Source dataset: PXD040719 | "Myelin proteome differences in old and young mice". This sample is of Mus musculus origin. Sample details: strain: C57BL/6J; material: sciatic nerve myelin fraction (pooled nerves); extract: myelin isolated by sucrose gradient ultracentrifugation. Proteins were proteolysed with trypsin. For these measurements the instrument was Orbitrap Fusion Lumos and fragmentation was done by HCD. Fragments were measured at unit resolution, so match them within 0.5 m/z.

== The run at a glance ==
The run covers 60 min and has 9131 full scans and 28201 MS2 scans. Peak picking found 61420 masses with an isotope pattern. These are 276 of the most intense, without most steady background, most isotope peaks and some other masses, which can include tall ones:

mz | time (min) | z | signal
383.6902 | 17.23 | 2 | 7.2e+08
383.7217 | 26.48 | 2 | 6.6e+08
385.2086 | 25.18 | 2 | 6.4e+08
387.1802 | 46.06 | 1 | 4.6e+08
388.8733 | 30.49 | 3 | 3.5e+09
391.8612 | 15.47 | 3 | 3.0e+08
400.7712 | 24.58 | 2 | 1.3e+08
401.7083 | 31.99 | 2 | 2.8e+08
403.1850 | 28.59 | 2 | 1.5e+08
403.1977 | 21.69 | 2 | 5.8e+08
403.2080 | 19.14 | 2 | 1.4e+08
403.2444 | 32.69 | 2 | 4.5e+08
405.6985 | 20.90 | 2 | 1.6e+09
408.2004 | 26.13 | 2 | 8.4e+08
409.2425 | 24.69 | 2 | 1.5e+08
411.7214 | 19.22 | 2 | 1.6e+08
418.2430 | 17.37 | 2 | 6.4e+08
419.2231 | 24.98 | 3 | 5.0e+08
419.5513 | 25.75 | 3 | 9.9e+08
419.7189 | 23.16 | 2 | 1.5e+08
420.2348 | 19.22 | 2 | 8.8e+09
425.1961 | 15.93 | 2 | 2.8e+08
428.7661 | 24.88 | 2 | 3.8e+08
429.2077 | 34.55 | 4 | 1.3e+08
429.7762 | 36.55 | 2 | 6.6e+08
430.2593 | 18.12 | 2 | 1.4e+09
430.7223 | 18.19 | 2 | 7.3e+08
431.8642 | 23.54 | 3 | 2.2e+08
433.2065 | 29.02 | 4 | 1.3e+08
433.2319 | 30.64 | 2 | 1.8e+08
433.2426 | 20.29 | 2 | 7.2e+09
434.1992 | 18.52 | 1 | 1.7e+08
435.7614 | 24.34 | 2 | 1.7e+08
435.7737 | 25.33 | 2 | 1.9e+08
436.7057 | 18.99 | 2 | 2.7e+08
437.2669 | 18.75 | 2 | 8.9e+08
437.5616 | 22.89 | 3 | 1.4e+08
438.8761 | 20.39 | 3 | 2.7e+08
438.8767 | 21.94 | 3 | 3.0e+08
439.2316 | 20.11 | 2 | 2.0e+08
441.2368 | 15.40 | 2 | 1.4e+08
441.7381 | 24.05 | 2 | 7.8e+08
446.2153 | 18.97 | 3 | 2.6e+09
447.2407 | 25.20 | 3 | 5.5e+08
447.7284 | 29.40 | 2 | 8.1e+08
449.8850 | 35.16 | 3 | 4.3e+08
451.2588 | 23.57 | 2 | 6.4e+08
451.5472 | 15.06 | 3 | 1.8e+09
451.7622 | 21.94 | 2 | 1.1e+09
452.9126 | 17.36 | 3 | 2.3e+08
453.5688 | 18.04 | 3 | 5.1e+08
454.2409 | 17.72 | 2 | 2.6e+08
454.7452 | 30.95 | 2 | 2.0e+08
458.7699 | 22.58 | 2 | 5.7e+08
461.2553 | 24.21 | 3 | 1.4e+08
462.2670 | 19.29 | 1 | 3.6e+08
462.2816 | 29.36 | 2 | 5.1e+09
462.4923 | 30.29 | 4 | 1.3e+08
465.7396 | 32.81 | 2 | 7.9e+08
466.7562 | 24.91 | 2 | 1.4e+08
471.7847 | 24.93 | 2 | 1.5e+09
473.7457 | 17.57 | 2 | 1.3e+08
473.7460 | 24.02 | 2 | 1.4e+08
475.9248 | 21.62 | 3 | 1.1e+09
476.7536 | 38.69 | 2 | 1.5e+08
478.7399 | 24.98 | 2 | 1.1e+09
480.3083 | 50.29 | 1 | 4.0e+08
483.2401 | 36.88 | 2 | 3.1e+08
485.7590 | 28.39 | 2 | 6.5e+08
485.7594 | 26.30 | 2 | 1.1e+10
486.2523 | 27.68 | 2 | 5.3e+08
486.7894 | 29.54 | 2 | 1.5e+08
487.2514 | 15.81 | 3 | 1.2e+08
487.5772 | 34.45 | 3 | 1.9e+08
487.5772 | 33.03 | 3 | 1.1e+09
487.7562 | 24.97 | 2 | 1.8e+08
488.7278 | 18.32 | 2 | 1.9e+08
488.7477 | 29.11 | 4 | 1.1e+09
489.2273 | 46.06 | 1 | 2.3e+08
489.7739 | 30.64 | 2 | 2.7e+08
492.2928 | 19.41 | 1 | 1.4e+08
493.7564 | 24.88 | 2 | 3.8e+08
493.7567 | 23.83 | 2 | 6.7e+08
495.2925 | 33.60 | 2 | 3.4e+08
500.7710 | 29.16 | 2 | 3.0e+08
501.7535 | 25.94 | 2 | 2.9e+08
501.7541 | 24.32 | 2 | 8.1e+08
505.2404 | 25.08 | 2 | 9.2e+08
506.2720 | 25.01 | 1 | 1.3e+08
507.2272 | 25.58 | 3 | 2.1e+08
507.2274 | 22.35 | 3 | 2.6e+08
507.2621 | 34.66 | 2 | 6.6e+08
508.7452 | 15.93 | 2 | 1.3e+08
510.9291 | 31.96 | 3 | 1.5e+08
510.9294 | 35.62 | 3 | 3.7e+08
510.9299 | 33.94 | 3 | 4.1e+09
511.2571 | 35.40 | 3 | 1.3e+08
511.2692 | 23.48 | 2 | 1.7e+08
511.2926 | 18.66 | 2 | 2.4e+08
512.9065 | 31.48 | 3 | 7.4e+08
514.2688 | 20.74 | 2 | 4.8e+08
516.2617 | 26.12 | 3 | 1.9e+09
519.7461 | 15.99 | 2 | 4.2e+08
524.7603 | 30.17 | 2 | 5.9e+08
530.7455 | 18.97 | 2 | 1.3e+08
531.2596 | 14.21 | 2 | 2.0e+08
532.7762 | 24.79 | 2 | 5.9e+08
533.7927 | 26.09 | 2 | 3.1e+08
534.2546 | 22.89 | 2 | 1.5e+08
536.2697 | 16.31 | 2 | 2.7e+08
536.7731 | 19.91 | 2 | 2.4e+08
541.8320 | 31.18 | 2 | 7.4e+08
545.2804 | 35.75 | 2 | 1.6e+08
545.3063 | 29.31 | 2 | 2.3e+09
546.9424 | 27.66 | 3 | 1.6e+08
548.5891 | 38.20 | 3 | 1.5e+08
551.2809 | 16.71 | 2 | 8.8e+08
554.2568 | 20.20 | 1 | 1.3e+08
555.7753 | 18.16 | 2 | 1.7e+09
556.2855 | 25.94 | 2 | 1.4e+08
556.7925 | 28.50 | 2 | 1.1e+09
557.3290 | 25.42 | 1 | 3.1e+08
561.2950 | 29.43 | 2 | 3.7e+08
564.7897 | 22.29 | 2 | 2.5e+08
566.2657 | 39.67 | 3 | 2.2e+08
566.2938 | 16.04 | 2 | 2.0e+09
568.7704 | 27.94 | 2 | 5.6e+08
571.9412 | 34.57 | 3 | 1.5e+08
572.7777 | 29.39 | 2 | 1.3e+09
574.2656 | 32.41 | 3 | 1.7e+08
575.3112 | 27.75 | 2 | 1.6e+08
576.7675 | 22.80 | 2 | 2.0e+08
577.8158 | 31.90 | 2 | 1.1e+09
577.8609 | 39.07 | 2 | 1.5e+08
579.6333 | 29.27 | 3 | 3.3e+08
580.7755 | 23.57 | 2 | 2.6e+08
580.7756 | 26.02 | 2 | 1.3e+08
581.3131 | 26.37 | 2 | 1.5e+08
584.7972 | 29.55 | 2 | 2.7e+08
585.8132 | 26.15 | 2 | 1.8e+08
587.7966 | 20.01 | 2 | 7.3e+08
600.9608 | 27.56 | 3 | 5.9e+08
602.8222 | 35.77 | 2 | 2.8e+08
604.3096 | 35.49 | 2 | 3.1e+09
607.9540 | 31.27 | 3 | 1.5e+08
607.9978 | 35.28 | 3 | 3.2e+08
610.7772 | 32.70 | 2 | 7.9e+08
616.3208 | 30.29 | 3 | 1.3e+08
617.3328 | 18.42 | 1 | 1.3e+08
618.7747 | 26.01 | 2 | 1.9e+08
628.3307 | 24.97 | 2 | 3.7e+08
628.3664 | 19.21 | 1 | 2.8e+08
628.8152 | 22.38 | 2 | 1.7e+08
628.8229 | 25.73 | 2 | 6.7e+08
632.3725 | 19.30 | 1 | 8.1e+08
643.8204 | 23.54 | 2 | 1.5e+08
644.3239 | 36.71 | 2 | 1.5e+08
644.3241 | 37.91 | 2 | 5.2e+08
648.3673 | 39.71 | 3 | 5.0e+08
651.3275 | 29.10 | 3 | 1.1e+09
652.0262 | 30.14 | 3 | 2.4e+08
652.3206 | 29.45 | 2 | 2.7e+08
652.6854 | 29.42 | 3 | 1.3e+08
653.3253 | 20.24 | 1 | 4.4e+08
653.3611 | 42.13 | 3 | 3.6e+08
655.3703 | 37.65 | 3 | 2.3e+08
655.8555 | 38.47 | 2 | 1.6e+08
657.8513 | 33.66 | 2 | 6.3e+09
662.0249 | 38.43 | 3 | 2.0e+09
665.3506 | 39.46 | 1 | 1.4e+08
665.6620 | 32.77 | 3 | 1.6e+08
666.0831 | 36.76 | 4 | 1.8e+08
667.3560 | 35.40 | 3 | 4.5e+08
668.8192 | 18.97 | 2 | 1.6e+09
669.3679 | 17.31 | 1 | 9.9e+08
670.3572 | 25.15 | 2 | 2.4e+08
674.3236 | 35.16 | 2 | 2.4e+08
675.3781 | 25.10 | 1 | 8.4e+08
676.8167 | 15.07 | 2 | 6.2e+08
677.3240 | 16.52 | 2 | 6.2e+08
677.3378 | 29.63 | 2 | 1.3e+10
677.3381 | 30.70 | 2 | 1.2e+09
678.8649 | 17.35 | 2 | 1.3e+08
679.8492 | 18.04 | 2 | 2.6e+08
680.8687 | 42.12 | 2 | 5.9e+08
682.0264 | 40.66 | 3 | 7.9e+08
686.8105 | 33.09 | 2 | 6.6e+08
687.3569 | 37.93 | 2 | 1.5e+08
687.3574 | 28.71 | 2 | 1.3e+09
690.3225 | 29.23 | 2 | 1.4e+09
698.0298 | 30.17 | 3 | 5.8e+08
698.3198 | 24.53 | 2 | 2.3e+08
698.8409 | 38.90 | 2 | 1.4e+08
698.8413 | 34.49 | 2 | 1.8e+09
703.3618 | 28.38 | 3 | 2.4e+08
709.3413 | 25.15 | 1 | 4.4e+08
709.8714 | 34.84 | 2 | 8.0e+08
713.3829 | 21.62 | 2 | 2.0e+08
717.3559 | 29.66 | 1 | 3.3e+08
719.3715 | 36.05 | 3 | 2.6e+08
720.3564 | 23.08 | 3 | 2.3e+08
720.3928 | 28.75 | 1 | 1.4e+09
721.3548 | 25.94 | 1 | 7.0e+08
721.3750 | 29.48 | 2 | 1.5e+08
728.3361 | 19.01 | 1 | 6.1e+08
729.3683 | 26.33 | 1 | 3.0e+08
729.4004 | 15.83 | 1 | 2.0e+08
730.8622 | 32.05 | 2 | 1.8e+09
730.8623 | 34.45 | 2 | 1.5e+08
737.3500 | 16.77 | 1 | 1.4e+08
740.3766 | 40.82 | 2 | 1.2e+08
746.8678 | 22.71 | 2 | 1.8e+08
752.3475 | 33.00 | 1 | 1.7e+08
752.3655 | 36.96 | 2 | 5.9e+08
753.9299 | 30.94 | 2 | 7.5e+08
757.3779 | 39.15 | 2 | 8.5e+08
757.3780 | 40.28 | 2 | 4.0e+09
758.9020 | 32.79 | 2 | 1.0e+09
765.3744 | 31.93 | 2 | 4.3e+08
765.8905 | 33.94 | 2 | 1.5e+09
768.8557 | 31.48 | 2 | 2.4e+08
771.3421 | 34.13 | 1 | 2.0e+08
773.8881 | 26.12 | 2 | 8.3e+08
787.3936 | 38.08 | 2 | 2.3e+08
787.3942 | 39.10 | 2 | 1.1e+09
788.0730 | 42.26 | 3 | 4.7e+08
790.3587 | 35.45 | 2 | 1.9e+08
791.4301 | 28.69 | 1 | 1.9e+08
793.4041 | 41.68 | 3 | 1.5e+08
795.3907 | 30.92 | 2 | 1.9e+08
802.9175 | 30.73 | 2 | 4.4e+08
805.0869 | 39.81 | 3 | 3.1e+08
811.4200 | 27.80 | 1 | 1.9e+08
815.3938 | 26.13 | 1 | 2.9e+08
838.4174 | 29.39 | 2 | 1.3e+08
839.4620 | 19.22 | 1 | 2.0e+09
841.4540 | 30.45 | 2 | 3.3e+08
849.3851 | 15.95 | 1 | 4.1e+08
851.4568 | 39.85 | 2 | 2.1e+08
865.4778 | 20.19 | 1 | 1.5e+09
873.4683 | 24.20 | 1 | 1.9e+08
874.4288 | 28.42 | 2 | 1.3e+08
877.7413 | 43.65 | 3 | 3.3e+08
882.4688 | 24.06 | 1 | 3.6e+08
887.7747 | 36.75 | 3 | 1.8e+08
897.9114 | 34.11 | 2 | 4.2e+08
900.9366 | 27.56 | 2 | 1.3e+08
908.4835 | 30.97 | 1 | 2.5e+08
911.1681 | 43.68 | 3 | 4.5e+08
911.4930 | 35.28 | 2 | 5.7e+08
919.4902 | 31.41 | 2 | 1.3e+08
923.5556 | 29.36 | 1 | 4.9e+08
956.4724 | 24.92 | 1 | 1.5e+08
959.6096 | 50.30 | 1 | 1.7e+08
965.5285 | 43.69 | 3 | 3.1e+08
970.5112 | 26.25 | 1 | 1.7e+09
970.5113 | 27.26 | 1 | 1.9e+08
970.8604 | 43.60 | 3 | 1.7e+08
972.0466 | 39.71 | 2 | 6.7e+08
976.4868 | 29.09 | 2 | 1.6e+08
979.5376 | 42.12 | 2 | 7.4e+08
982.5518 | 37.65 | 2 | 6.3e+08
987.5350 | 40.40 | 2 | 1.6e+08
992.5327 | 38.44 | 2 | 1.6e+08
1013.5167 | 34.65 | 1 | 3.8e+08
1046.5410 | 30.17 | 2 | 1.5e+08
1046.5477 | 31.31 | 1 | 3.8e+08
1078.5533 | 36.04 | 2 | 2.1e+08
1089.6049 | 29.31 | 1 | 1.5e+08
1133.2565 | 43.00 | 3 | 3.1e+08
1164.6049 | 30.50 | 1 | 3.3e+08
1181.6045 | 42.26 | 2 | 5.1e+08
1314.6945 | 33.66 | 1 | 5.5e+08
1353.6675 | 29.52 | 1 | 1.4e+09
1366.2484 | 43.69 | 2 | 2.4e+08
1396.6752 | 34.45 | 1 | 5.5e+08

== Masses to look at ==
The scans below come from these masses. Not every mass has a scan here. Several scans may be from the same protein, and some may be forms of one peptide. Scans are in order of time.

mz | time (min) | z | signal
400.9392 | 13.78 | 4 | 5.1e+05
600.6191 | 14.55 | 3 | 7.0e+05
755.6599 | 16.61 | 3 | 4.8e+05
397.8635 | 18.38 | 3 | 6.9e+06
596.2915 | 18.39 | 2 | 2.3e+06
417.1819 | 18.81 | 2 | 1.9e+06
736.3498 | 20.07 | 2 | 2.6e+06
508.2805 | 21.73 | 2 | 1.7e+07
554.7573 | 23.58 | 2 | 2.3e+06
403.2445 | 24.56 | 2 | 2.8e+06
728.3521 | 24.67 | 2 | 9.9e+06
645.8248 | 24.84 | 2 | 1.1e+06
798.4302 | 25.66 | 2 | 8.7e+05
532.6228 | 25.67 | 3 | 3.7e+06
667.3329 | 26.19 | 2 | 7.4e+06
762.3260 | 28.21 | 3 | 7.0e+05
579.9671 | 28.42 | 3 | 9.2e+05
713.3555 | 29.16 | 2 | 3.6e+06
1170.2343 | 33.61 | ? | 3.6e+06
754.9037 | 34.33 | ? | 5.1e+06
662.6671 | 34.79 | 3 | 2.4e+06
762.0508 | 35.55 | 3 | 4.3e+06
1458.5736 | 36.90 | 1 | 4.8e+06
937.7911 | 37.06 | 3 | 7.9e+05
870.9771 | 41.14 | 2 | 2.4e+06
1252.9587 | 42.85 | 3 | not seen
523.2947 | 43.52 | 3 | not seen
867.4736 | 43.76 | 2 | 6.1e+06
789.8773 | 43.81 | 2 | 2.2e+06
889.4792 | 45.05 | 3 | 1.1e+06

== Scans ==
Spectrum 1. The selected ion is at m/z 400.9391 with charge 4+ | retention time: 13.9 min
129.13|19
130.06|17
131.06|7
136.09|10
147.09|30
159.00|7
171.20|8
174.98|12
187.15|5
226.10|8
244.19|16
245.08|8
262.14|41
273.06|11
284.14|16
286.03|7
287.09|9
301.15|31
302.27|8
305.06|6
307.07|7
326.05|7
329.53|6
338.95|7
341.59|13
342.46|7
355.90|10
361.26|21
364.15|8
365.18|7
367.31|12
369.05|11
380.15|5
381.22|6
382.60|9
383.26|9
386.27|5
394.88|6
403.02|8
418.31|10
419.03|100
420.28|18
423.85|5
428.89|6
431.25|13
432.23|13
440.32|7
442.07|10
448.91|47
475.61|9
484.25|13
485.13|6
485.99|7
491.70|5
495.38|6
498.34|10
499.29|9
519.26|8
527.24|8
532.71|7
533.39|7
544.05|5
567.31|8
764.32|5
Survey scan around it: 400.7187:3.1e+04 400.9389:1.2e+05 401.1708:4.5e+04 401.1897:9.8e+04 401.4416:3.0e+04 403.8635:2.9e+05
Ranking: {"YHQSGHEGVSSAVDK": "99%"}
Source protein: CD151 antigen (Cd151, O35566)
Fragment annotation: b(8)++ at 448.91; y(2) at 262.14; b(2) at 301.15; y(1) at 147.09; y(3) at 361.26; y(1)-H2O at 129.13; b(7)++ at 420.28; y(4) at 432.23; a(2) at 273.06; b(9)++ at 498.34; Imm-Y at 136.09; b(5)++ at 287.09; y(5) at 519.26

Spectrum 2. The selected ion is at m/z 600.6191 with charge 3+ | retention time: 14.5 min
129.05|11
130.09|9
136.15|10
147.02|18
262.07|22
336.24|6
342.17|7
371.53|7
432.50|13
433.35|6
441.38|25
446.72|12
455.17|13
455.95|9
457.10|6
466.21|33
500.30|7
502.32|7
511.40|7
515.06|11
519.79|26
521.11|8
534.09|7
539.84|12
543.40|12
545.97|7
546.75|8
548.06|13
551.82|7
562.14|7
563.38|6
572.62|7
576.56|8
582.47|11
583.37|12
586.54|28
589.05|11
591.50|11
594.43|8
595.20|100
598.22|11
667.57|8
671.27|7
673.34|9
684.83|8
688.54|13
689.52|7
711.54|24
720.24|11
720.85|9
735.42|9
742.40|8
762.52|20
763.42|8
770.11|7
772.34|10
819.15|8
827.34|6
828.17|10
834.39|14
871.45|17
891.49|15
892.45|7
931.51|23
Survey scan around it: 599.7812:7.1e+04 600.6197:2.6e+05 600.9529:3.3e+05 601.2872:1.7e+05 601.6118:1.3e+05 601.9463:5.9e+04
Ranking: {"(+43.01)-RYHQSGHEGVSSAVDK": "50%"}
Source protein: CD151 antigen (Cd151, O35566), if the peptide is right
Fragment annotation: b(8)++ at 519.79; y(2) at 262.07; y(8) at 762.52; y(1) at 147.02; y(9) at 891.49; y(4) at 432.50; b(7)++ at 455.17; y(11)++ at 543.40; y(10)++ at 515.06; b(13)++ at 720.24; b(10)++ at 598.22; y(1)-H2O at 129.05; Imm-Y at 136.15; b(6) at 772.34; b(12)++ at 684.83; y(8) isotope at 763.42; y(5)-NH3 at 502.32; b(14)++ at 770.11; b(3) at 500.30; b(15)++ at 827.34

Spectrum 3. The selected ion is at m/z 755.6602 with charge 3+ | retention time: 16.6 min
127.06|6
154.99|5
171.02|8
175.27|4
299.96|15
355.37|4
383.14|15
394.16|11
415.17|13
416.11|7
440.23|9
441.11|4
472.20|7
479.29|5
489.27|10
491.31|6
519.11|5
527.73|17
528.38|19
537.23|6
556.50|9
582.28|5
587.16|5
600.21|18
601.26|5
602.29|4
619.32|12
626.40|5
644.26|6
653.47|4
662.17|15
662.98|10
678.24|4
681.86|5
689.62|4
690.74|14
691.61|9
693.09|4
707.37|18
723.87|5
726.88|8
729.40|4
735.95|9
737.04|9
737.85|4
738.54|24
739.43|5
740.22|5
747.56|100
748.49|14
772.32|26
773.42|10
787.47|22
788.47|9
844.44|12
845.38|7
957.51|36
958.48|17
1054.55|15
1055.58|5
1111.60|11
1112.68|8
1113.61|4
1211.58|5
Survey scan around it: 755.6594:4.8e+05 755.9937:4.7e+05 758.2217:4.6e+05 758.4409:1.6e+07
Ranking: unidentified

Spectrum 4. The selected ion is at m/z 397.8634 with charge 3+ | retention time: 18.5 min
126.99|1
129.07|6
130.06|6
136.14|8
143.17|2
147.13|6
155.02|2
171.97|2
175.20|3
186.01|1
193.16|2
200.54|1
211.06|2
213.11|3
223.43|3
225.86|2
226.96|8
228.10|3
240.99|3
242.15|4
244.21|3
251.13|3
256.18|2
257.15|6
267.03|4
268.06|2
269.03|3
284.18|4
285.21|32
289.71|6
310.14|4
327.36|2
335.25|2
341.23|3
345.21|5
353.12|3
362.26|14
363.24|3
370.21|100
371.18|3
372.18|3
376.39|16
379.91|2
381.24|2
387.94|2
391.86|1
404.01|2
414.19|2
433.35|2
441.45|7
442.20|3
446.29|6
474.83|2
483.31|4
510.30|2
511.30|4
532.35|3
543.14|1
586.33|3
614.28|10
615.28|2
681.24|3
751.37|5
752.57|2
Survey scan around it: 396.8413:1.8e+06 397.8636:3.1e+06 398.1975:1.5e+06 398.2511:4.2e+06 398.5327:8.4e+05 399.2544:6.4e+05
Ranking: {"SRPGLCHMYK": "99%"}
Source protein: Isoform 4 of Myelin basic protein (Mbp, P04370-4)
Fragment annotation: a(4) at 370.21; b(7)++ at 376.39; b(6) at 614.28; Imm-Y at 136.14; y(1)-H2O at 129.07; y(1) at 147.13; b(7) at 751.37; b(5) at 511.30; y(2) at 310.14; b(2) at 244.21; y(5) at 681.24; b(6) isotope at 615.28; b(7) isotope at 752.57

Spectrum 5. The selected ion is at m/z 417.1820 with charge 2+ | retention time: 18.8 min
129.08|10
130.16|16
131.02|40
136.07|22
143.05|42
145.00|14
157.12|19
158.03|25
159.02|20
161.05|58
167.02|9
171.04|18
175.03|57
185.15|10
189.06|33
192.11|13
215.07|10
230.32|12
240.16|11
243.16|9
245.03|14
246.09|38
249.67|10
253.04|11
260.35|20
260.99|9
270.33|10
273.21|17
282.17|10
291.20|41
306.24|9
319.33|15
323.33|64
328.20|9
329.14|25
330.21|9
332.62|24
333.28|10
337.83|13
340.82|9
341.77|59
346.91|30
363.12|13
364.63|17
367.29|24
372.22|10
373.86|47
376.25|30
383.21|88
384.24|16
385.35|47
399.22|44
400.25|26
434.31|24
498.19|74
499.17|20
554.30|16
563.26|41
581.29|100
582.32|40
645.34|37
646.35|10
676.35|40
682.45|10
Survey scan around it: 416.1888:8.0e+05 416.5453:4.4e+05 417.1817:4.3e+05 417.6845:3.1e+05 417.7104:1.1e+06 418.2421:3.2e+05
Ranking: {"STM(+15.99)DHAR": "99%"}
Source protein: Isoform 4 of Myelin basic protein (Mbp, P04370-4) (or a close relative)
Fragment annotation: y(3) at 383.21; y(4) at 498.19; y(5)++ at 323.33; a(2) at 161.05; y(1) at 175.03; y(6)++ at 373.86; y(2) at 246.09; y(5) at 645.34; b(2) at 189.06; y(1)-NH3 at 158.03; y(4) isotope at 499.17; b(2)-H2O at 171.04; y(3) isotope at 384.24; y(4)++ at 249.67; y(5) isotope at 646.35

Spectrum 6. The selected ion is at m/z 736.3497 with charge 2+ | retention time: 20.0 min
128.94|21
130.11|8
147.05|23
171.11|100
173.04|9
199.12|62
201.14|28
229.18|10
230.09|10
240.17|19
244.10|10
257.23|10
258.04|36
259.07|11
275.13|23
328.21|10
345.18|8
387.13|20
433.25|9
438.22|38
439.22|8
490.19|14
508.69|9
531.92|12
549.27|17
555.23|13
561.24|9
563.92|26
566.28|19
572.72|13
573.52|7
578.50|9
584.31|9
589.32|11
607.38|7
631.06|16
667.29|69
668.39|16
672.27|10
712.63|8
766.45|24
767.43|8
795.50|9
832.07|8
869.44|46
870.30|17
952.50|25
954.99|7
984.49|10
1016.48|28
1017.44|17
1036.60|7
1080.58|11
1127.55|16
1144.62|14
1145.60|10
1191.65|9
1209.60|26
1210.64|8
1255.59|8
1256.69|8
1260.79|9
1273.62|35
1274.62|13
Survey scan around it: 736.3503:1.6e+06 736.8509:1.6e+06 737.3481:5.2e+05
Ranking: {"VVEQM(+15.99)CVTQYQK": "99%"}
Source protein: Major prion protein (Prnp, P04925)
Fragment annotation: a(2) at 171.11; y(5) at 667.29; b(2) at 199.12; y(7) at 869.44; y(3) at 438.22; y(2)-NH3 at 258.04; y(10) at 1273.62; y(8) at 1016.48; y(6) at 766.45; y(2) at 275.13; y(1) at 147.05; y(4) at 566.28; y(4)-NH3 at 549.27; y(7) isotope at 870.30; y(5) isotope at 668.39; y(9) at 1144.62; y(10) isotope at 1274.62; y(9)++ at 572.72; b(3) at 328.21; y(9) isotope at 1145.60; y(2)-H2O at 257.23; y(8)++ at 508.69; y(6) isotope at 767.43

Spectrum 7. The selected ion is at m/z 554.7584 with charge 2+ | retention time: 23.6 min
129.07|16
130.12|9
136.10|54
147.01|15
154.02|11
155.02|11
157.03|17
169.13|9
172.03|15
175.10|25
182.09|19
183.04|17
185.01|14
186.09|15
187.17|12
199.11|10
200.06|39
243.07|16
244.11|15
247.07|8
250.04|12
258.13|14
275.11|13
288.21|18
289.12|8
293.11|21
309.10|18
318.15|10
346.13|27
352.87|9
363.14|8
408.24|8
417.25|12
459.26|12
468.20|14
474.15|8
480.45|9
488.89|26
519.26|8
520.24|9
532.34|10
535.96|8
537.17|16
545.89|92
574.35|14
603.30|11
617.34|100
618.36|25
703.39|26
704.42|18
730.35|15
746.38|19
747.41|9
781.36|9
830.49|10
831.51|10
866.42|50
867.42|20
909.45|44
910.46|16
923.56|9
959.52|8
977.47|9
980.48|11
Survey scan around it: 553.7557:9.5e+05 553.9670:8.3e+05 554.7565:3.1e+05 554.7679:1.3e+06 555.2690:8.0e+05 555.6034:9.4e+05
Ranking: {"QAYEPCLER": "99%"}
Source protein: Unconventional myosin-Ib (Myo1b, P46735)
Fragment annotation: y(5) at 617.34; precursor-H2O++ at 545.89; Imm-Y at 136.10; y(7) at 909.45; b(2) at 200.06; b(3)-NH3 at 346.13; y(5) isotope at 618.36; y(1) at 175.10; b(2)-H2O at 182.09; y(6) at 746.38; y(7) isotope at 910.46; y(3) at 417.25; y(8) at 980.48; y(4) at 520.24; y(6) isotope at 747.41; b(4)-H2O at 474.15; b(3) at 363.14

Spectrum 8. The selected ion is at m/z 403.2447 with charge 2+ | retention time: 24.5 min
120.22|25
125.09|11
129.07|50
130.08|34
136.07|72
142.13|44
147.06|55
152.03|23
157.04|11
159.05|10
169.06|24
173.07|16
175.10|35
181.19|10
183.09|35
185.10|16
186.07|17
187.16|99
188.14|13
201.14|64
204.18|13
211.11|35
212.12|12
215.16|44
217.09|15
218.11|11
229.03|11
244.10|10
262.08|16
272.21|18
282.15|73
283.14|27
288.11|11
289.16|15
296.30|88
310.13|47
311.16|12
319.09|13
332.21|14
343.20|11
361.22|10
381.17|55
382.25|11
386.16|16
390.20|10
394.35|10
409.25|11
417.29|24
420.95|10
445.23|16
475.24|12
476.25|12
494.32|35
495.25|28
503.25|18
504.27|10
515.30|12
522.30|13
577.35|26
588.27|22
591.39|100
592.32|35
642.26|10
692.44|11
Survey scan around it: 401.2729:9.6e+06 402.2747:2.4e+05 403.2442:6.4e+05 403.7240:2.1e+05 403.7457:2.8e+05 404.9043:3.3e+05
Ranking: {"LTPLAYK": "99%"}
Source protein: Sonic hedgehog protein (Shh, Q62226)
Fragment annotation: y(5) at 591.39; a(2) at 187.16; y(5)++ at 296.30; Imm-Y at 136.07; y(3) at 381.17; y(1) at 147.06; y(1)-H2O at 129.07; y(2) at 310.13; b(2) at 215.16; y(5) isotope at 592.32; y(4) at 494.32; y(3) isotope at 382.25; y(6) at 692.44; precursor-H2O++ at 394.35

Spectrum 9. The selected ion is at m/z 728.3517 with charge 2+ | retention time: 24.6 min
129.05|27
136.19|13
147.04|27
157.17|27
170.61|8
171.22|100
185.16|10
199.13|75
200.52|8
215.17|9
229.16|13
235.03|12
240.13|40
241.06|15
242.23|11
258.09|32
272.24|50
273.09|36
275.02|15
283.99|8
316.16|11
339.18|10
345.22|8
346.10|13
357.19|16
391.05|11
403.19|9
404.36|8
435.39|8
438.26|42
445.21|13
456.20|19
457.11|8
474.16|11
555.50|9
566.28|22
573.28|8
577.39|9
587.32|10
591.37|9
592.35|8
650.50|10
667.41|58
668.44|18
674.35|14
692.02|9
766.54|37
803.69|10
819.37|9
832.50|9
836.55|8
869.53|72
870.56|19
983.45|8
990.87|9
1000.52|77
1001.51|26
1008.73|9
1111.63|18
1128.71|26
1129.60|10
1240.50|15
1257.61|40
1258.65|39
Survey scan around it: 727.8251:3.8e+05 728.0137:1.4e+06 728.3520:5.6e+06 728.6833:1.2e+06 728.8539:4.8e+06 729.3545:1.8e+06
Compared with scan 6, the neutral mass is about 16.00 Da lighter. Shared peaks include that scan's b(2), y(1), y(2), y(3), y(4), y(5), y(6) and y(7). Shifted by that mass: scan 6's y(8) to 1000.52, y(9) to 1128.71, y(10) to 1257.61.
Ranking: {"VVEQMCVTQYQK": "99%"}
Source protein: Major prion protein (Prnp, P04925)
Fragment annotation: a(2) at 171.22; y(8) at 1000.52; b(2) at 199.13; y(7) at 869.53; y(5) at 667.41; y(3) at 438.26; y(10) at 1257.61; y(10) isotope at 1258.65; y(6) at 766.54; y(1) at 147.04; y(9) at 1128.71; y(4) at 566.28; y(7) isotope at 870.56; b(4) at 456.20; y(5) isotope at 668.44; y(9)-NH3 at 1111.63; y(10)-NH3 at 1240.50; y(2) at 275.02; Imm-Y at 136.19; y(9) isotope at 1129.60; b(5) at 587.32; y(7)++ at 435.39; y(8)-NH3 at 983.45; b(4) isotope at 457.11

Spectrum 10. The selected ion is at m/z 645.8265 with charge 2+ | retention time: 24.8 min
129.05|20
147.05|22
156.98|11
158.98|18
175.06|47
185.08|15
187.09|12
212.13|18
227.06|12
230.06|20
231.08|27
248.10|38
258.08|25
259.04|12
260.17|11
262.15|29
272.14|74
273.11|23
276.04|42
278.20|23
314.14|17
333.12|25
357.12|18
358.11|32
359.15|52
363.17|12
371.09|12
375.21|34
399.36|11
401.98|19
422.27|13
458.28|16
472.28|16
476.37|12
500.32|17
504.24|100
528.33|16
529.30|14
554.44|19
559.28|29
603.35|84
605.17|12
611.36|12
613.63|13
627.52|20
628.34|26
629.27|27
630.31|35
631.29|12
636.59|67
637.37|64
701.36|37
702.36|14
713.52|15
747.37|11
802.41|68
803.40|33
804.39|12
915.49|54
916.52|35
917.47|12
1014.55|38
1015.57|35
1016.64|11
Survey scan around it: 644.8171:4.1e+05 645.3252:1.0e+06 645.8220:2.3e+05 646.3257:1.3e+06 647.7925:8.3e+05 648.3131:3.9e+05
Ranking: {"QFVLTAAHCSGR isolated at M+1": "99%"}
Source protein: Mast cell protease 4 (Mcpt4, Q3UN88)
Fragment annotation: y(8) at 802.41; precursor-H2O++ at 636.59; y(9) at 915.49; y(1) at 175.06; b(2) at 276.04; y(10) at 1014.55; a(2) at 248.10; y(7) at 701.36; y(6) at 630.31; y(9) isotope at 916.52; b(3) at 375.21; y(8) isotope at 803.40; y(5) at 559.28; b(2)-H2O at 258.08; y(8)++ at 401.98; y(9)++ at 458.28; b(7)-H2O at 713.52; y(7) isotope at 702.36; y(4) at 422.27; y(6) isotope at 631.29

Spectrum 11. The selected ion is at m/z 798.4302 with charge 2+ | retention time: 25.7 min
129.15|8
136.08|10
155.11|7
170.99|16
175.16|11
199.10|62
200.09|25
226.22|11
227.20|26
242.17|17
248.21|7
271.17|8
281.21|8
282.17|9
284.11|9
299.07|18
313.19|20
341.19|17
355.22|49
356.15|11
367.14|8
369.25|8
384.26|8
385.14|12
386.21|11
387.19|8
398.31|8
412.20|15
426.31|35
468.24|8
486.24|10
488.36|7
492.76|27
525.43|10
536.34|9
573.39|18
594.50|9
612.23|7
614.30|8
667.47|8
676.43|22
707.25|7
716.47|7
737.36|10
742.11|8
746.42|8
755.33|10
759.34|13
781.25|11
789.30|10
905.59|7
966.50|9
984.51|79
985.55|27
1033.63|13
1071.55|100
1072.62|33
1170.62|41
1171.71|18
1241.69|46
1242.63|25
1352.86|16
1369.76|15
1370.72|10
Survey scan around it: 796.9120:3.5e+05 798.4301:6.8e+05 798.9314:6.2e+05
Ranking: {"IIQAVSPQWSTHTK": "99%"}
Source protein: Somatomedin-B and thrombospondin type-1 domain-containing protein (Sbspon, Q3UPR9)
Fragment annotation: y(9) at 1071.55; y(8) at 984.51; a(2) at 199.10; b(3) at 355.22; y(11) at 1241.69; y(10) at 1170.62; b(4) at 426.31; y(9) isotope at 1072.62; y(8) isotope at 985.55; y(8)++ at 492.76; b(2) at 227.20; y(11) isotope at 1242.63; y(10) isotope at 1171.71; y(5) at 573.39; y(12) at 1369.76; y(6) at 759.34; y(3) at 385.14; b(3) isotope at 356.15; y(4) at 486.24; b(5) at 525.43; y(12) isotope at 1370.72; precursor-H2O++ at 789.30; y(8)-H2O at 966.50; b(6)-H2O at 594.50; y(9)++ at 536.34; a(4) at 398.31; y(3)-H2O at 367.14; y(4)-H2O at 468.24; y(1)-H2O at 129.15; y(13)++ at 742.11; y(2) at 248.21; b(13)-H2O++ at 716.47

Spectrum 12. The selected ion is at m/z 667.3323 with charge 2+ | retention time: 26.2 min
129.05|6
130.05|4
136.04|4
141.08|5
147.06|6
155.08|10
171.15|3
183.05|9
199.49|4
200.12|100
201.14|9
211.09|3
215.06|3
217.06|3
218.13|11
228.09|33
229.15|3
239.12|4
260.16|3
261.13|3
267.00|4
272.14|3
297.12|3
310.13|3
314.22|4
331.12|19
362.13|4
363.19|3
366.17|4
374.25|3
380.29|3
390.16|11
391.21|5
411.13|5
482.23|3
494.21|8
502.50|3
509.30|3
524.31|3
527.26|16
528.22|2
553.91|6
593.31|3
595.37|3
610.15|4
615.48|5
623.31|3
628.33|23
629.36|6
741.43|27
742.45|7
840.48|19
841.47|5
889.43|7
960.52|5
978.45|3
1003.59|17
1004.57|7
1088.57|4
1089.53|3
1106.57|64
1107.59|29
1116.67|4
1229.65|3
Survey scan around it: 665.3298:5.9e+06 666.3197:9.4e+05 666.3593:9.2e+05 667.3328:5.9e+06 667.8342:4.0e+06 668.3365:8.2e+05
Ranking: {"NICYVITHGDAK": "99%"}
Source protein: Myosin regulatory light chain 11 (Myl11, P97457)
Fragment annotation: a(2) at 200.12; y(10) at 1106.57; b(2) at 228.09; y(10) isotope at 1107.59; y(7) at 741.43; y(6) at 628.33; y(8) at 840.48; b(3) at 331.12; y(9) at 1003.59; y(5) at 527.26; y(2) at 218.13; y(4) at 390.16; b(4) at 494.21; y(9) isotope at 1004.57; y(7) isotope at 742.45; y(1)-H2O at 129.05; y(10)++ at 553.91; y(6) isotope at 629.36; y(1) at 147.06; y(8) isotope at 841.47; b(3)-NH3 at 314.22; Imm-Y at 136.04; b(2)-NH3 at 211.09; y(5)-H2O at 509.30; b(5) at 593.31; y(5) isotope at 528.22

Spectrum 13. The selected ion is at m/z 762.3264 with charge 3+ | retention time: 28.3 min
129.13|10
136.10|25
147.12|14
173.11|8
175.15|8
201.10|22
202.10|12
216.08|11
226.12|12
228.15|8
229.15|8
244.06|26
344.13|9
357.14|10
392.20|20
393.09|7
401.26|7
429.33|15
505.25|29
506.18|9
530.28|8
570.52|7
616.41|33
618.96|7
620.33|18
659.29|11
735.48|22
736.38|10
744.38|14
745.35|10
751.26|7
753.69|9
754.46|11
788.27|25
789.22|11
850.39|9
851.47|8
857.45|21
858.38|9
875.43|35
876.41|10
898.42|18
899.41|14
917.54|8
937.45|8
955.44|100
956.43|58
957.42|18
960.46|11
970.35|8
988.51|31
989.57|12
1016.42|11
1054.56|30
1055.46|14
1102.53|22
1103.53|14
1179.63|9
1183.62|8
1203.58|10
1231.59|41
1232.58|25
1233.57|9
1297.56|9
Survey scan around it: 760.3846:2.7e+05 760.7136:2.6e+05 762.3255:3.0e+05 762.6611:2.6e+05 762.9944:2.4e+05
Ranking: {"REDEEESLNEVGYDDIGGCR": "99%"}
Source protein: Transitional endoplasmic reticulum ATPase (Vcp, Q01853)
Fragment annotation: y(9) at 955.44; y(9) isotope at 956.43; b(10) at 1231.59; b(7) at 875.43; b(10)++ at 616.41; b(8) at 988.51; y(10) at 1054.56; y(5) at 505.25; Imm-Y at 136.10; b(10) isotope at 1232.58; b(6) at 788.27; b(9) at 1102.53; y(7) at 735.48; b(3)++ at 201.10; b(7)-H2O at 857.45; y(4) at 392.20; y(6) at 620.33; y(8) at 898.42; b(9) isotope at 1103.53; y(10) isotope at 1055.46; b(8) isotope at 989.57; b(6) isotope at 789.22; b(5) at 659.29; a(8) at 960.46; b(7) isotope at 876.41; y(7) isotope at 736.38; a(1) at 129.13; y(5) isotope at 506.18; y(12) at 1297.56; b(4) at 530.28; b(8)-H2O at 970.35; y(9)-H2O at 937.45; y(11) at 1183.62; y(1) at 175.15; b(3) at 401.26; y(4) isotope at 393.09

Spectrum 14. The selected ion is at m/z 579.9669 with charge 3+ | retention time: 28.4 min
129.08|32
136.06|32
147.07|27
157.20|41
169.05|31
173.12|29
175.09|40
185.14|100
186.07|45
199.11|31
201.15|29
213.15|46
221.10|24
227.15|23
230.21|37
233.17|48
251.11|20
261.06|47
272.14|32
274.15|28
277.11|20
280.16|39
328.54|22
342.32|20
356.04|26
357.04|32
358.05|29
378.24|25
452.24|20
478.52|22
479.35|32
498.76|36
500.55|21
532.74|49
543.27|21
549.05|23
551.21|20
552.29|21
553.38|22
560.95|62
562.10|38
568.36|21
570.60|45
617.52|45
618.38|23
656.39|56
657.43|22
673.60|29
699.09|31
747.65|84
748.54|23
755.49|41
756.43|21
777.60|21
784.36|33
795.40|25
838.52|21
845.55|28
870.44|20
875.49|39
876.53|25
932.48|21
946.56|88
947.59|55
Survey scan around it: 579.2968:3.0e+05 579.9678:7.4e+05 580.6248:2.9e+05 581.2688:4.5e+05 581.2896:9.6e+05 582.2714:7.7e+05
Ranking: {"AAHIFNESLVCHQIR": "99%"}
Source protein: Unconventional myosin-Ib (Myo1b, P46735)
Fragment annotation: y(5) at 656.39; y(13)+++ or b(10)-H2O++ at 532.74; y(6) at 755.49; y(1)-H2O at 157.20; y(1) at 175.09; b(3) at 280.16; y(11)++ at 673.60; y(6)++ at 378.24; y(4) at 553.38; y(5) isotope at 657.43; y(8)++ at 478.52; y(6) isotope at 756.43; y(9)++ at 543.27; b(8) at 870.44

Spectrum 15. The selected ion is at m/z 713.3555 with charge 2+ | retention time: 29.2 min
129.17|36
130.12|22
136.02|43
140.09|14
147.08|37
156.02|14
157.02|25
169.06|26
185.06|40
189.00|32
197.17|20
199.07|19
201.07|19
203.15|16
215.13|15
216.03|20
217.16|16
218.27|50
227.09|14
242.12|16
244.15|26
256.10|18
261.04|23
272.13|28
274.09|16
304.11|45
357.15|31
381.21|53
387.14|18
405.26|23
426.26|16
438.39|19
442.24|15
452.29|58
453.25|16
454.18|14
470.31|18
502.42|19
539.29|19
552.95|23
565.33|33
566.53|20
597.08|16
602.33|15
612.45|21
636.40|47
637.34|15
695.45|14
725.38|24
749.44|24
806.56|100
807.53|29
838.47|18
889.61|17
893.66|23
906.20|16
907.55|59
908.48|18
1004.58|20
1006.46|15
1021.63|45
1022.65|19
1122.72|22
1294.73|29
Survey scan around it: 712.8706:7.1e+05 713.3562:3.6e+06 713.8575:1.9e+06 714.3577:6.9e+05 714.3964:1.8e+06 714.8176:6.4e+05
Ranking: {"MGDTNTGLALAYAK": "99%"}
Source protein: von Willebrand factor A domain-containing protein 1 (Vwa1, Q8R2Z5)
Fragment annotation: y(8) at 806.56; y(9) at 907.55; y(4) at 452.29; y(3) at 381.21; y(2) at 218.27; y(6) at 636.40; b(3) at 304.11; y(10) at 1021.63; Imm-Y at 136.02; y(1) at 147.08; y(1)-H2O at 129.17; y(5) at 565.33; b(2) at 189.00; y(13) at 1294.73; y(8) isotope at 807.53; y(7) at 749.44; b(4) at 405.26; y(11) at 1122.72; y(10)-NH3 at 1004.58; y(10) isotope at 1022.65; y(9) isotope at 908.48; b(4)-H2O at 387.14; y(4) isotope at 453.25; y(6) isotope at 637.34; b(6)-H2O at 602.33

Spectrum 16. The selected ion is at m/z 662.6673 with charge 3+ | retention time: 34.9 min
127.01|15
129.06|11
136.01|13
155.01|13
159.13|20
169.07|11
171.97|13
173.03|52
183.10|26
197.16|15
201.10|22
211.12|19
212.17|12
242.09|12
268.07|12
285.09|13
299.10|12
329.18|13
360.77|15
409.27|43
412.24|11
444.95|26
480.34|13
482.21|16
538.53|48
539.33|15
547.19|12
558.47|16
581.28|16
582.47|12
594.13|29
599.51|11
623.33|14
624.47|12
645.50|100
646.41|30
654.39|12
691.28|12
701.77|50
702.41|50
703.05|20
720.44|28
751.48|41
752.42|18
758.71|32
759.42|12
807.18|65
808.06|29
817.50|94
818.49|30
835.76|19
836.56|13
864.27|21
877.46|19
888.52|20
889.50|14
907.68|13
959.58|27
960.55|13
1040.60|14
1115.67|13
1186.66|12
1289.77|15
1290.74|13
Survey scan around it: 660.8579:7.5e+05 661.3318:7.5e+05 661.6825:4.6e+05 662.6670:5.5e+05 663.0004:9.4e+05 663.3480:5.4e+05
Ranking: {"GDSGGPLLCAGVAHGIVSYGR": "99%"}
Source protein: Mast cell protease 4 (Mcpt4, Q3UN88)
Fragment annotation: y(13)++ at 645.50; y(16)++ at 807.18; b(2) at 173.03; y(14)++ at 701.77; y(16)+++ at 538.53; y(7) at 751.48; y(15)++ at 758.71; y(12)++ at 594.13; y(9) at 959.58; y(8)++ at 444.95; y(18)++ at 864.27; y(8) at 888.52; y(17)++ at 835.76; y(7) isotope at 752.42; y(4) at 482.21; y(5) at 581.28; y(11)++ at 558.47; y(13) at 1289.77; y(8) isotope at 889.50; Imm-Y at 136.01; y(11) at 1115.67; y(9)++ at 480.34; y(13) isotope at 1290.74; b(2)-H2O at 155.01; y(9) isotope at 960.55; y(19)++ at 907.68; b(3)-H2O or y(4)++ at 242.09; y(12) at 1186.66; b(4)-H2O at 299.10

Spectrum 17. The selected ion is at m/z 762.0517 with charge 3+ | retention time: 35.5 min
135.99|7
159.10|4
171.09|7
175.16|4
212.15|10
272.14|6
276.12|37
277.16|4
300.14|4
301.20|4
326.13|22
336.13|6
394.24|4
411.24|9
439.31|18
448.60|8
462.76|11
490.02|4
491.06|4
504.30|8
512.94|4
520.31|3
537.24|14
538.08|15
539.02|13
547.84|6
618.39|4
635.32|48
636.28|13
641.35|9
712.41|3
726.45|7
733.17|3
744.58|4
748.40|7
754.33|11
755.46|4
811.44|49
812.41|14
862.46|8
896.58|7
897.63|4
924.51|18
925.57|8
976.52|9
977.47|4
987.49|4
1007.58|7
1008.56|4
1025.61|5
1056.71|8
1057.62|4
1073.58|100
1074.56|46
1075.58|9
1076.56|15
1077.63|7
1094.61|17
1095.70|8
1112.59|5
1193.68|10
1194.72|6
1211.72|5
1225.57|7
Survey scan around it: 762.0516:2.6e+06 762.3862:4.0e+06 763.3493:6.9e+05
Ranking: {"VVHCSDLGLTSVPNNIPFDTR": "99%"}
Source protein: Asporin (Aspn, Q99MQ4)
Fragment annotation: y(9) at 1073.58; b(8) at 811.44; y(5) at 635.32; y(9) isotope at 1074.56; y(2) at 276.12; b(9) at 924.51; b(4) at 439.31; b(11)-H2O at 1094.61; y(9)++ at 537.24; b(8) isotope at 812.41; y(5) isotope at 636.28; b(7) at 754.33; b(9)++ at 462.76; b(12)-H2O at 1193.68; y(8) at 976.52; a(4) at 411.24; b(6) at 641.35; b(9) isotope at 925.57; b(10)-H2O++ at 504.30; b(11)-H2O isotope at 1095.70; y(7) at 862.46; b(10)-H2O at 1007.58; a(2) at 171.09; y(6) at 748.40; b(12)-H2O isotope at 1194.72; b(3) at 336.13; b(11)-H2O++ at 547.84; b(10) at 1025.61; b(12) at 1211.72; b(11) at 1112.59; y(5)-NH3 at 618.39; y(8) isotope at 977.47; y(1) at 175.16; b(7) isotope at 755.46; b(10)-H2O isotope at 1008.56; y(4)-H2O at 520.31

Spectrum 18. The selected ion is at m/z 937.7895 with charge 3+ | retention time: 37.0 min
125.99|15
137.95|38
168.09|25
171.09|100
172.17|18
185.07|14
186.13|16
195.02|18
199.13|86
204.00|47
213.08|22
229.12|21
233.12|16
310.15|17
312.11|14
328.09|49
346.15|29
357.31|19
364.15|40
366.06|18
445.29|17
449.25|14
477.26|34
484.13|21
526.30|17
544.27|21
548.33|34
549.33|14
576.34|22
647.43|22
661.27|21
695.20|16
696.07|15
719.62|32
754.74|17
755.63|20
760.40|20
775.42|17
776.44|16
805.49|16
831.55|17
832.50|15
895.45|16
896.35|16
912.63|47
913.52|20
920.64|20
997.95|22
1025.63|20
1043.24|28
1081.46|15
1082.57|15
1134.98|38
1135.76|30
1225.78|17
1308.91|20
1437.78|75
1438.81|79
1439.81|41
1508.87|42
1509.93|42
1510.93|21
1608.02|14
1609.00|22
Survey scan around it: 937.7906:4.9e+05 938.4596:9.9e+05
Ranking: {"VVETDPSPYCIVAPDTVIHCEGEPIK": "90%"}
Source protein: Transitional endoplasmic reticulum ATPase (Vcp, Q01853)
Fragment annotation: a(2) at 171.09; b(2) at 199.13; y(13) isotope at 1438.81; y(13) at 1437.78; b(3) at 328.09; y(8) or y(17)++ at 912.63; y(14) at 1508.87; y(14) isotope at 1509.93; y(21)++ or b(21)++ at 1134.98; y(13)++ at 719.62; b(5) at 544.27; y(9) at 1025.63; y(3) at 357.31; y(7) at 775.42; b(5)-H2O or y(5)-NH3 at 526.30; b(3)-H2O at 310.15; y(11) at 1225.78; y(8)-NH3 at 895.45; y(15) at 1608.02

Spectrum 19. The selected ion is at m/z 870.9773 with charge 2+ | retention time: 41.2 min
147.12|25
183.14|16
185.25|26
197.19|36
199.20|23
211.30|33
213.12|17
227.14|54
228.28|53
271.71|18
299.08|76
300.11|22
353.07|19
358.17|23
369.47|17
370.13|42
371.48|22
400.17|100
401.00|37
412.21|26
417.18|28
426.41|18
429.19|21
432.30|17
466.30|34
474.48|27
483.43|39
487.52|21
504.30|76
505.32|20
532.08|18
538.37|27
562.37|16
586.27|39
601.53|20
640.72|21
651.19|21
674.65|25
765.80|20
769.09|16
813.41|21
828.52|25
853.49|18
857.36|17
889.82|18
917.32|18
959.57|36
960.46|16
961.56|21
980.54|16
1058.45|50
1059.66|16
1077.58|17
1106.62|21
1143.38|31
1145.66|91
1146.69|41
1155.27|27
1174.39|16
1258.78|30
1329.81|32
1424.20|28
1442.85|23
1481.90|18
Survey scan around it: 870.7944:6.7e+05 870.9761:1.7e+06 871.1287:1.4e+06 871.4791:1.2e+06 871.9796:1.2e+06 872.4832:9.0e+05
Ranking: {"LNALAISVMNQWPGVK": "99%"}
Source protein: Sonic hedgehog protein (Shh, Q62226)
Fragment annotation: y(4) at 400.17; y(10) at 1145.66; b(3) at 299.08; y(9) at 1058.45; y(10) isotope at 1146.69; y(5) at 586.27; b(5) at 483.43; y(4) isotope at 401.00; y(8) at 959.57; b(5)-NH3 at 466.30; b(2)-NH3 at 211.30; y(12) at 1329.81; y(11) at 1258.78; b(4) at 412.21; y(7) at 828.52; y(1) at 147.12; y(13) at 1442.85; y(8) isotope at 960.46

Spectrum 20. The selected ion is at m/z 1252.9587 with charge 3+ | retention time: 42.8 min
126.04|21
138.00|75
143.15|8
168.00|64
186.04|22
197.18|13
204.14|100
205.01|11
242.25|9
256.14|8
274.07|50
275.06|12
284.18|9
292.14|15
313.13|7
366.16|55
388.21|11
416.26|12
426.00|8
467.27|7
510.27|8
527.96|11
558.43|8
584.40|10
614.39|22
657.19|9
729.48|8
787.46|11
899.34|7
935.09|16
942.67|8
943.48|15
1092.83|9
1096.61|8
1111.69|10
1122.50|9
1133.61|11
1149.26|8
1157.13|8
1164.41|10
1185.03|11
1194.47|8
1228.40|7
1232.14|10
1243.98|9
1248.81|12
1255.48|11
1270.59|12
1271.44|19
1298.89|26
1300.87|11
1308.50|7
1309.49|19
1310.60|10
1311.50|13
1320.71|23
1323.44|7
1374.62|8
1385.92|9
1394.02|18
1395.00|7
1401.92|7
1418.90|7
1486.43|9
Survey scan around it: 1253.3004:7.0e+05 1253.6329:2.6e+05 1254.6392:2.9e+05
Ranking: {"GLAADQTEALFVGDAILSVN(+0.98)GEDLSSATHDEAVQALK": "25%"}
Source protein: Alpha-1-syntrophin (Snta1, Q61234), if the peptide is right
Fragment annotation: y(26)++ at 1320.71; y(25)++ at 1271.44; y(27)++ at 1394.02; y(18)++ at 943.48; y(23)++ at 1185.03; y(10) at 1111.69; y(29)++ at 1486.43; b(7) at 657.19; b(3) at 242.25; y(33)+++ or y(22)++ at 1149.26; a(2) at 143.15; y(5) at 558.43; b(28)++ at 1374.62

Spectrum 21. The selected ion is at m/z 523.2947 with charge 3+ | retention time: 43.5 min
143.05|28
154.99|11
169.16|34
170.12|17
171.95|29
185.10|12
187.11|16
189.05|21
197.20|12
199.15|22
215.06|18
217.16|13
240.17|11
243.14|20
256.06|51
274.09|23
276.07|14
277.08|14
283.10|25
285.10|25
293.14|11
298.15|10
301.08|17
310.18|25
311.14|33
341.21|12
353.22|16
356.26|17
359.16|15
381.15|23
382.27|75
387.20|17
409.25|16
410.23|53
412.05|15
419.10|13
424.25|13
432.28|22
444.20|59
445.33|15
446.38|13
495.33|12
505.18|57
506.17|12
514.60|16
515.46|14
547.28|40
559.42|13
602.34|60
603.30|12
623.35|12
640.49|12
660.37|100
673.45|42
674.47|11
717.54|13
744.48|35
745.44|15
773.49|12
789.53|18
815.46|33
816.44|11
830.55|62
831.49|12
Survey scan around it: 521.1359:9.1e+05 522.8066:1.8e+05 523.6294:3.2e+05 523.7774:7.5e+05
Ranking: {"GNLLELLAAASAPAEK": "99%"}
Source protein: von Willebrand factor A domain-containing protein 1 (Vwa1, Q8R2Z5)
Fragment annotation: y(6) at 602.34; y(4) at 444.20; y(7) at 673.45; y(8) at 744.48; y(9) at 815.46; b(2) at 171.95; b(3) at 285.10; y(8) isotope at 745.44; y(4) isotope at 445.33; y(2) at 276.07; b(6) at 640.49; y(6) isotope at 603.30; b(6)-NH3 at 623.35; y(9) isotope at 816.44; y(7) isotope at 674.47

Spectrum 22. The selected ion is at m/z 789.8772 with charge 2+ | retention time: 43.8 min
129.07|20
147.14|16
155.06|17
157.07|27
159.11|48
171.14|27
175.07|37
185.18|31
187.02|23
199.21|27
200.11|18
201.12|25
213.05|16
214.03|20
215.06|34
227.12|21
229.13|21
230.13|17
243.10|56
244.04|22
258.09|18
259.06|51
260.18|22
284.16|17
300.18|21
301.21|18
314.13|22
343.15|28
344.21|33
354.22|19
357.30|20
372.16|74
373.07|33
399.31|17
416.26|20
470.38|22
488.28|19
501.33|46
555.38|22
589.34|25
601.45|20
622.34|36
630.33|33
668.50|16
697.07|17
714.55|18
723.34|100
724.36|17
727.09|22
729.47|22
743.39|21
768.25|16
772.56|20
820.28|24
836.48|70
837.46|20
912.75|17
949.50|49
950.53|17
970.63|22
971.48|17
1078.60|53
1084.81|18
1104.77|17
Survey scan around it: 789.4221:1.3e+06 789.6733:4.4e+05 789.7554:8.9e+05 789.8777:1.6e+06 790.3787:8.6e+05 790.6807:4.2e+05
Ranking: {"(-17.03)-QFLEELLTTQCDR": "99%"}
Source protein: Myosin regulatory light chain 11 (Myl11, P97457)
Fragment annotation: y(6) at 723.34; b(3) at 372.16; y(7) at 836.48; y(9) at 1078.60; b(2) at 259.06; y(8) at 949.50; b(4) at 501.33; y(1) at 175.07; y(5) at 622.34; a(3) at 344.21; b(5) at 630.33; y(1)-H2O at 157.07; b(6) at 743.39; y(7) isotope at 837.46; b(3)-H2O at 354.22; y(6) isotope at 724.36; y(8) isotope at 950.53

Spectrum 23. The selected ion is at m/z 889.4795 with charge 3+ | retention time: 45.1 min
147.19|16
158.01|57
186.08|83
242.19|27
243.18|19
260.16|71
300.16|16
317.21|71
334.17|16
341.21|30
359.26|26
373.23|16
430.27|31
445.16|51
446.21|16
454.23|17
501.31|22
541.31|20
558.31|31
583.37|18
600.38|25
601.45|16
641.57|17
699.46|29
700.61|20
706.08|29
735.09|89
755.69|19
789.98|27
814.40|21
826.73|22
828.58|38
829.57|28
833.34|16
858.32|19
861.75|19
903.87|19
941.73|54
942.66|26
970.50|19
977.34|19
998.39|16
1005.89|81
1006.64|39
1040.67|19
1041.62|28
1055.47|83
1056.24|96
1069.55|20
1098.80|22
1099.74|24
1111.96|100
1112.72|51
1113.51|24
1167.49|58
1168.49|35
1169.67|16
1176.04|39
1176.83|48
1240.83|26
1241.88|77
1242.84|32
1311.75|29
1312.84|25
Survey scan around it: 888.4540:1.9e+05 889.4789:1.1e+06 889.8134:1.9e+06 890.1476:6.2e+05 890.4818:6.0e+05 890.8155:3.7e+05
Ranking: {"NAMQIVGFLDHEAEAVLEVVAAVLK": "99%"}
Source protein: Unconventional myosin-Ib (Myo1b, P46735)
Fragment annotation: y(21)++ at 1111.96; y(20)++ at 1055.47; b(2) at 186.08; y(19)++ at 1005.89; y(2) at 260.16; b(3) at 317.21; a(2) at 158.01; y(9) at 941.73; b(4) at 445.16; y(22)++ at 1176.04; y(8) at 828.58; b(5) at 558.31; y(4) at 430.27; y(7) at 699.46; y(13) at 1311.75; y(2)-H2O at 242.19; y(3) at 359.26; y(9) isotope at 942.66; y(12) at 1240.83; y(6) at 600.38; y(13) isotope at 1312.84; y(5) at 501.31; b(5)-NH3 at 541.31; y(10) at 1040.67; y(18)++ at 977.34; y(17)++ at 903.87; y(6)-NH3 at 583.37; y(1) at 147.19; b(3)-NH3 at 300.16; b(4) isotope at 446.21

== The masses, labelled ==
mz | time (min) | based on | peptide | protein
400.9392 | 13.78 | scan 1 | YHQSGHEGVSSAVDK | Cd151
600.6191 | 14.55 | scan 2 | (+43.01)-RYHQSGHEGVSSAVDK (only a guess) | Cd151, if the peptide is right
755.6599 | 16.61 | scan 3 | no label | -
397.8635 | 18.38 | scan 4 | SRPGLCHMYK | Mbp
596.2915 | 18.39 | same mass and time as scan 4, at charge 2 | SRPGLCHMYK | Mbp
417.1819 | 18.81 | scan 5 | STM(+15.99)DHAR | Mbp (or a close relative)
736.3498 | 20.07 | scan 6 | VVEQM(+15.99)CVTQYQK | Prnp
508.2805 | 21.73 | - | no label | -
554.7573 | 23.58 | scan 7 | QAYEPCLER | Myo1b
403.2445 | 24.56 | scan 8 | LTPLAYK | Shh
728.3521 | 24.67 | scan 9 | VVEQMCVTQYQK | Prnp
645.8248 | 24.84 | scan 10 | QFVLTAAHCSGR isolated at M+1 | Mcpt4
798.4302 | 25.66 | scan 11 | IIQAVSPQWSTHTK | Sbspon
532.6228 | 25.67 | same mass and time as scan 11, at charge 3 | IIQAVSPQWSTHTK | Sbspon
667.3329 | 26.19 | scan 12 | NICYVITHGDAK | Myl11
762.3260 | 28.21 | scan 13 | REDEEESLNEVGYDDIGGCR | Vcp
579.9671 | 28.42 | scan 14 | AAHIFNESLVCHQIR | Myo1b
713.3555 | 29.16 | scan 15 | MGDTNTGLALAYAK | Vwa1
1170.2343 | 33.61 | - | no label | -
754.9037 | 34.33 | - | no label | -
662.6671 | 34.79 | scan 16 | GDSGGPLLCAGVAHGIVSYGR | Mcpt4
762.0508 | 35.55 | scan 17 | VVHCSDLGLTSVPNNIPFDTR | Aspn
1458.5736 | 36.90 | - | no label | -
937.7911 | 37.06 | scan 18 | VVETDPSPYCIVAPDTVIHCEGEPIK | Vcp
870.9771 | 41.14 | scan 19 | LNALAISVMNQWPGVK | Shh
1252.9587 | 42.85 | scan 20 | GLAADQTEALFVGDAILSVN(+0.98)GEDLSSATHDEAVQALK (only a guess) | Snta1, if the peptide is right
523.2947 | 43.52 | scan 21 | GNLLELLAAASAPAEK | Vwa1
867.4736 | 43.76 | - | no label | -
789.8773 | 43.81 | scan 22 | (-17.03)-QFLEELLTTQCDR | Myl11
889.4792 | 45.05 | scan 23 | NAMQIVGFLDHEAEAVLEVVAAVLK | Myo1b

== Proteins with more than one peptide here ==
- Scans 4 and 5: 2 peptides of Isoform 4 of Myelin basic protein (Mbp, P04370-4). These scans cover residues 18-24 and 74-83 of its 195 residues. 1 of the peptides could also come from a close relative.
- Scans 7, 14 and 23: 3 peptides of Unconventional myosin-Ib (Myo1b, P46735). These scans cover residues 256-280, 603-617 and 636-644 of its 1107 residues.
- Scans 8 and 19: 2 peptides of Sonic hedgehog protein (Shh, Q62226). These scans cover residues 40-46 and 107-122 of its 437 residues.
- Scans 10 and 16: 2 peptides of Mast cell protease 4 (Mcpt4, Q3UN88). These scans cover residues 58-69 and 200-220 of its 246 residues.
- Scans 12 and 22: 2 peptides of Myosin regulatory light chain 11 (Myl11, P97457). These scans cover residues 118-130 and 155-166 of its 169 residues.
- Scans 13 and 18: 2 peptides of Transitional endoplasmic reticulum ATPase (Vcp, Q01853). These scans cover residues 165-210 of its 806 residues.
- Scans 15 and 21: 2 peptides of von Willebrand factor A domain-containing protein 1 (Vwa1, Q8R2Z5). These scans cover residues 108-121 and 173-188 of its 415 residues.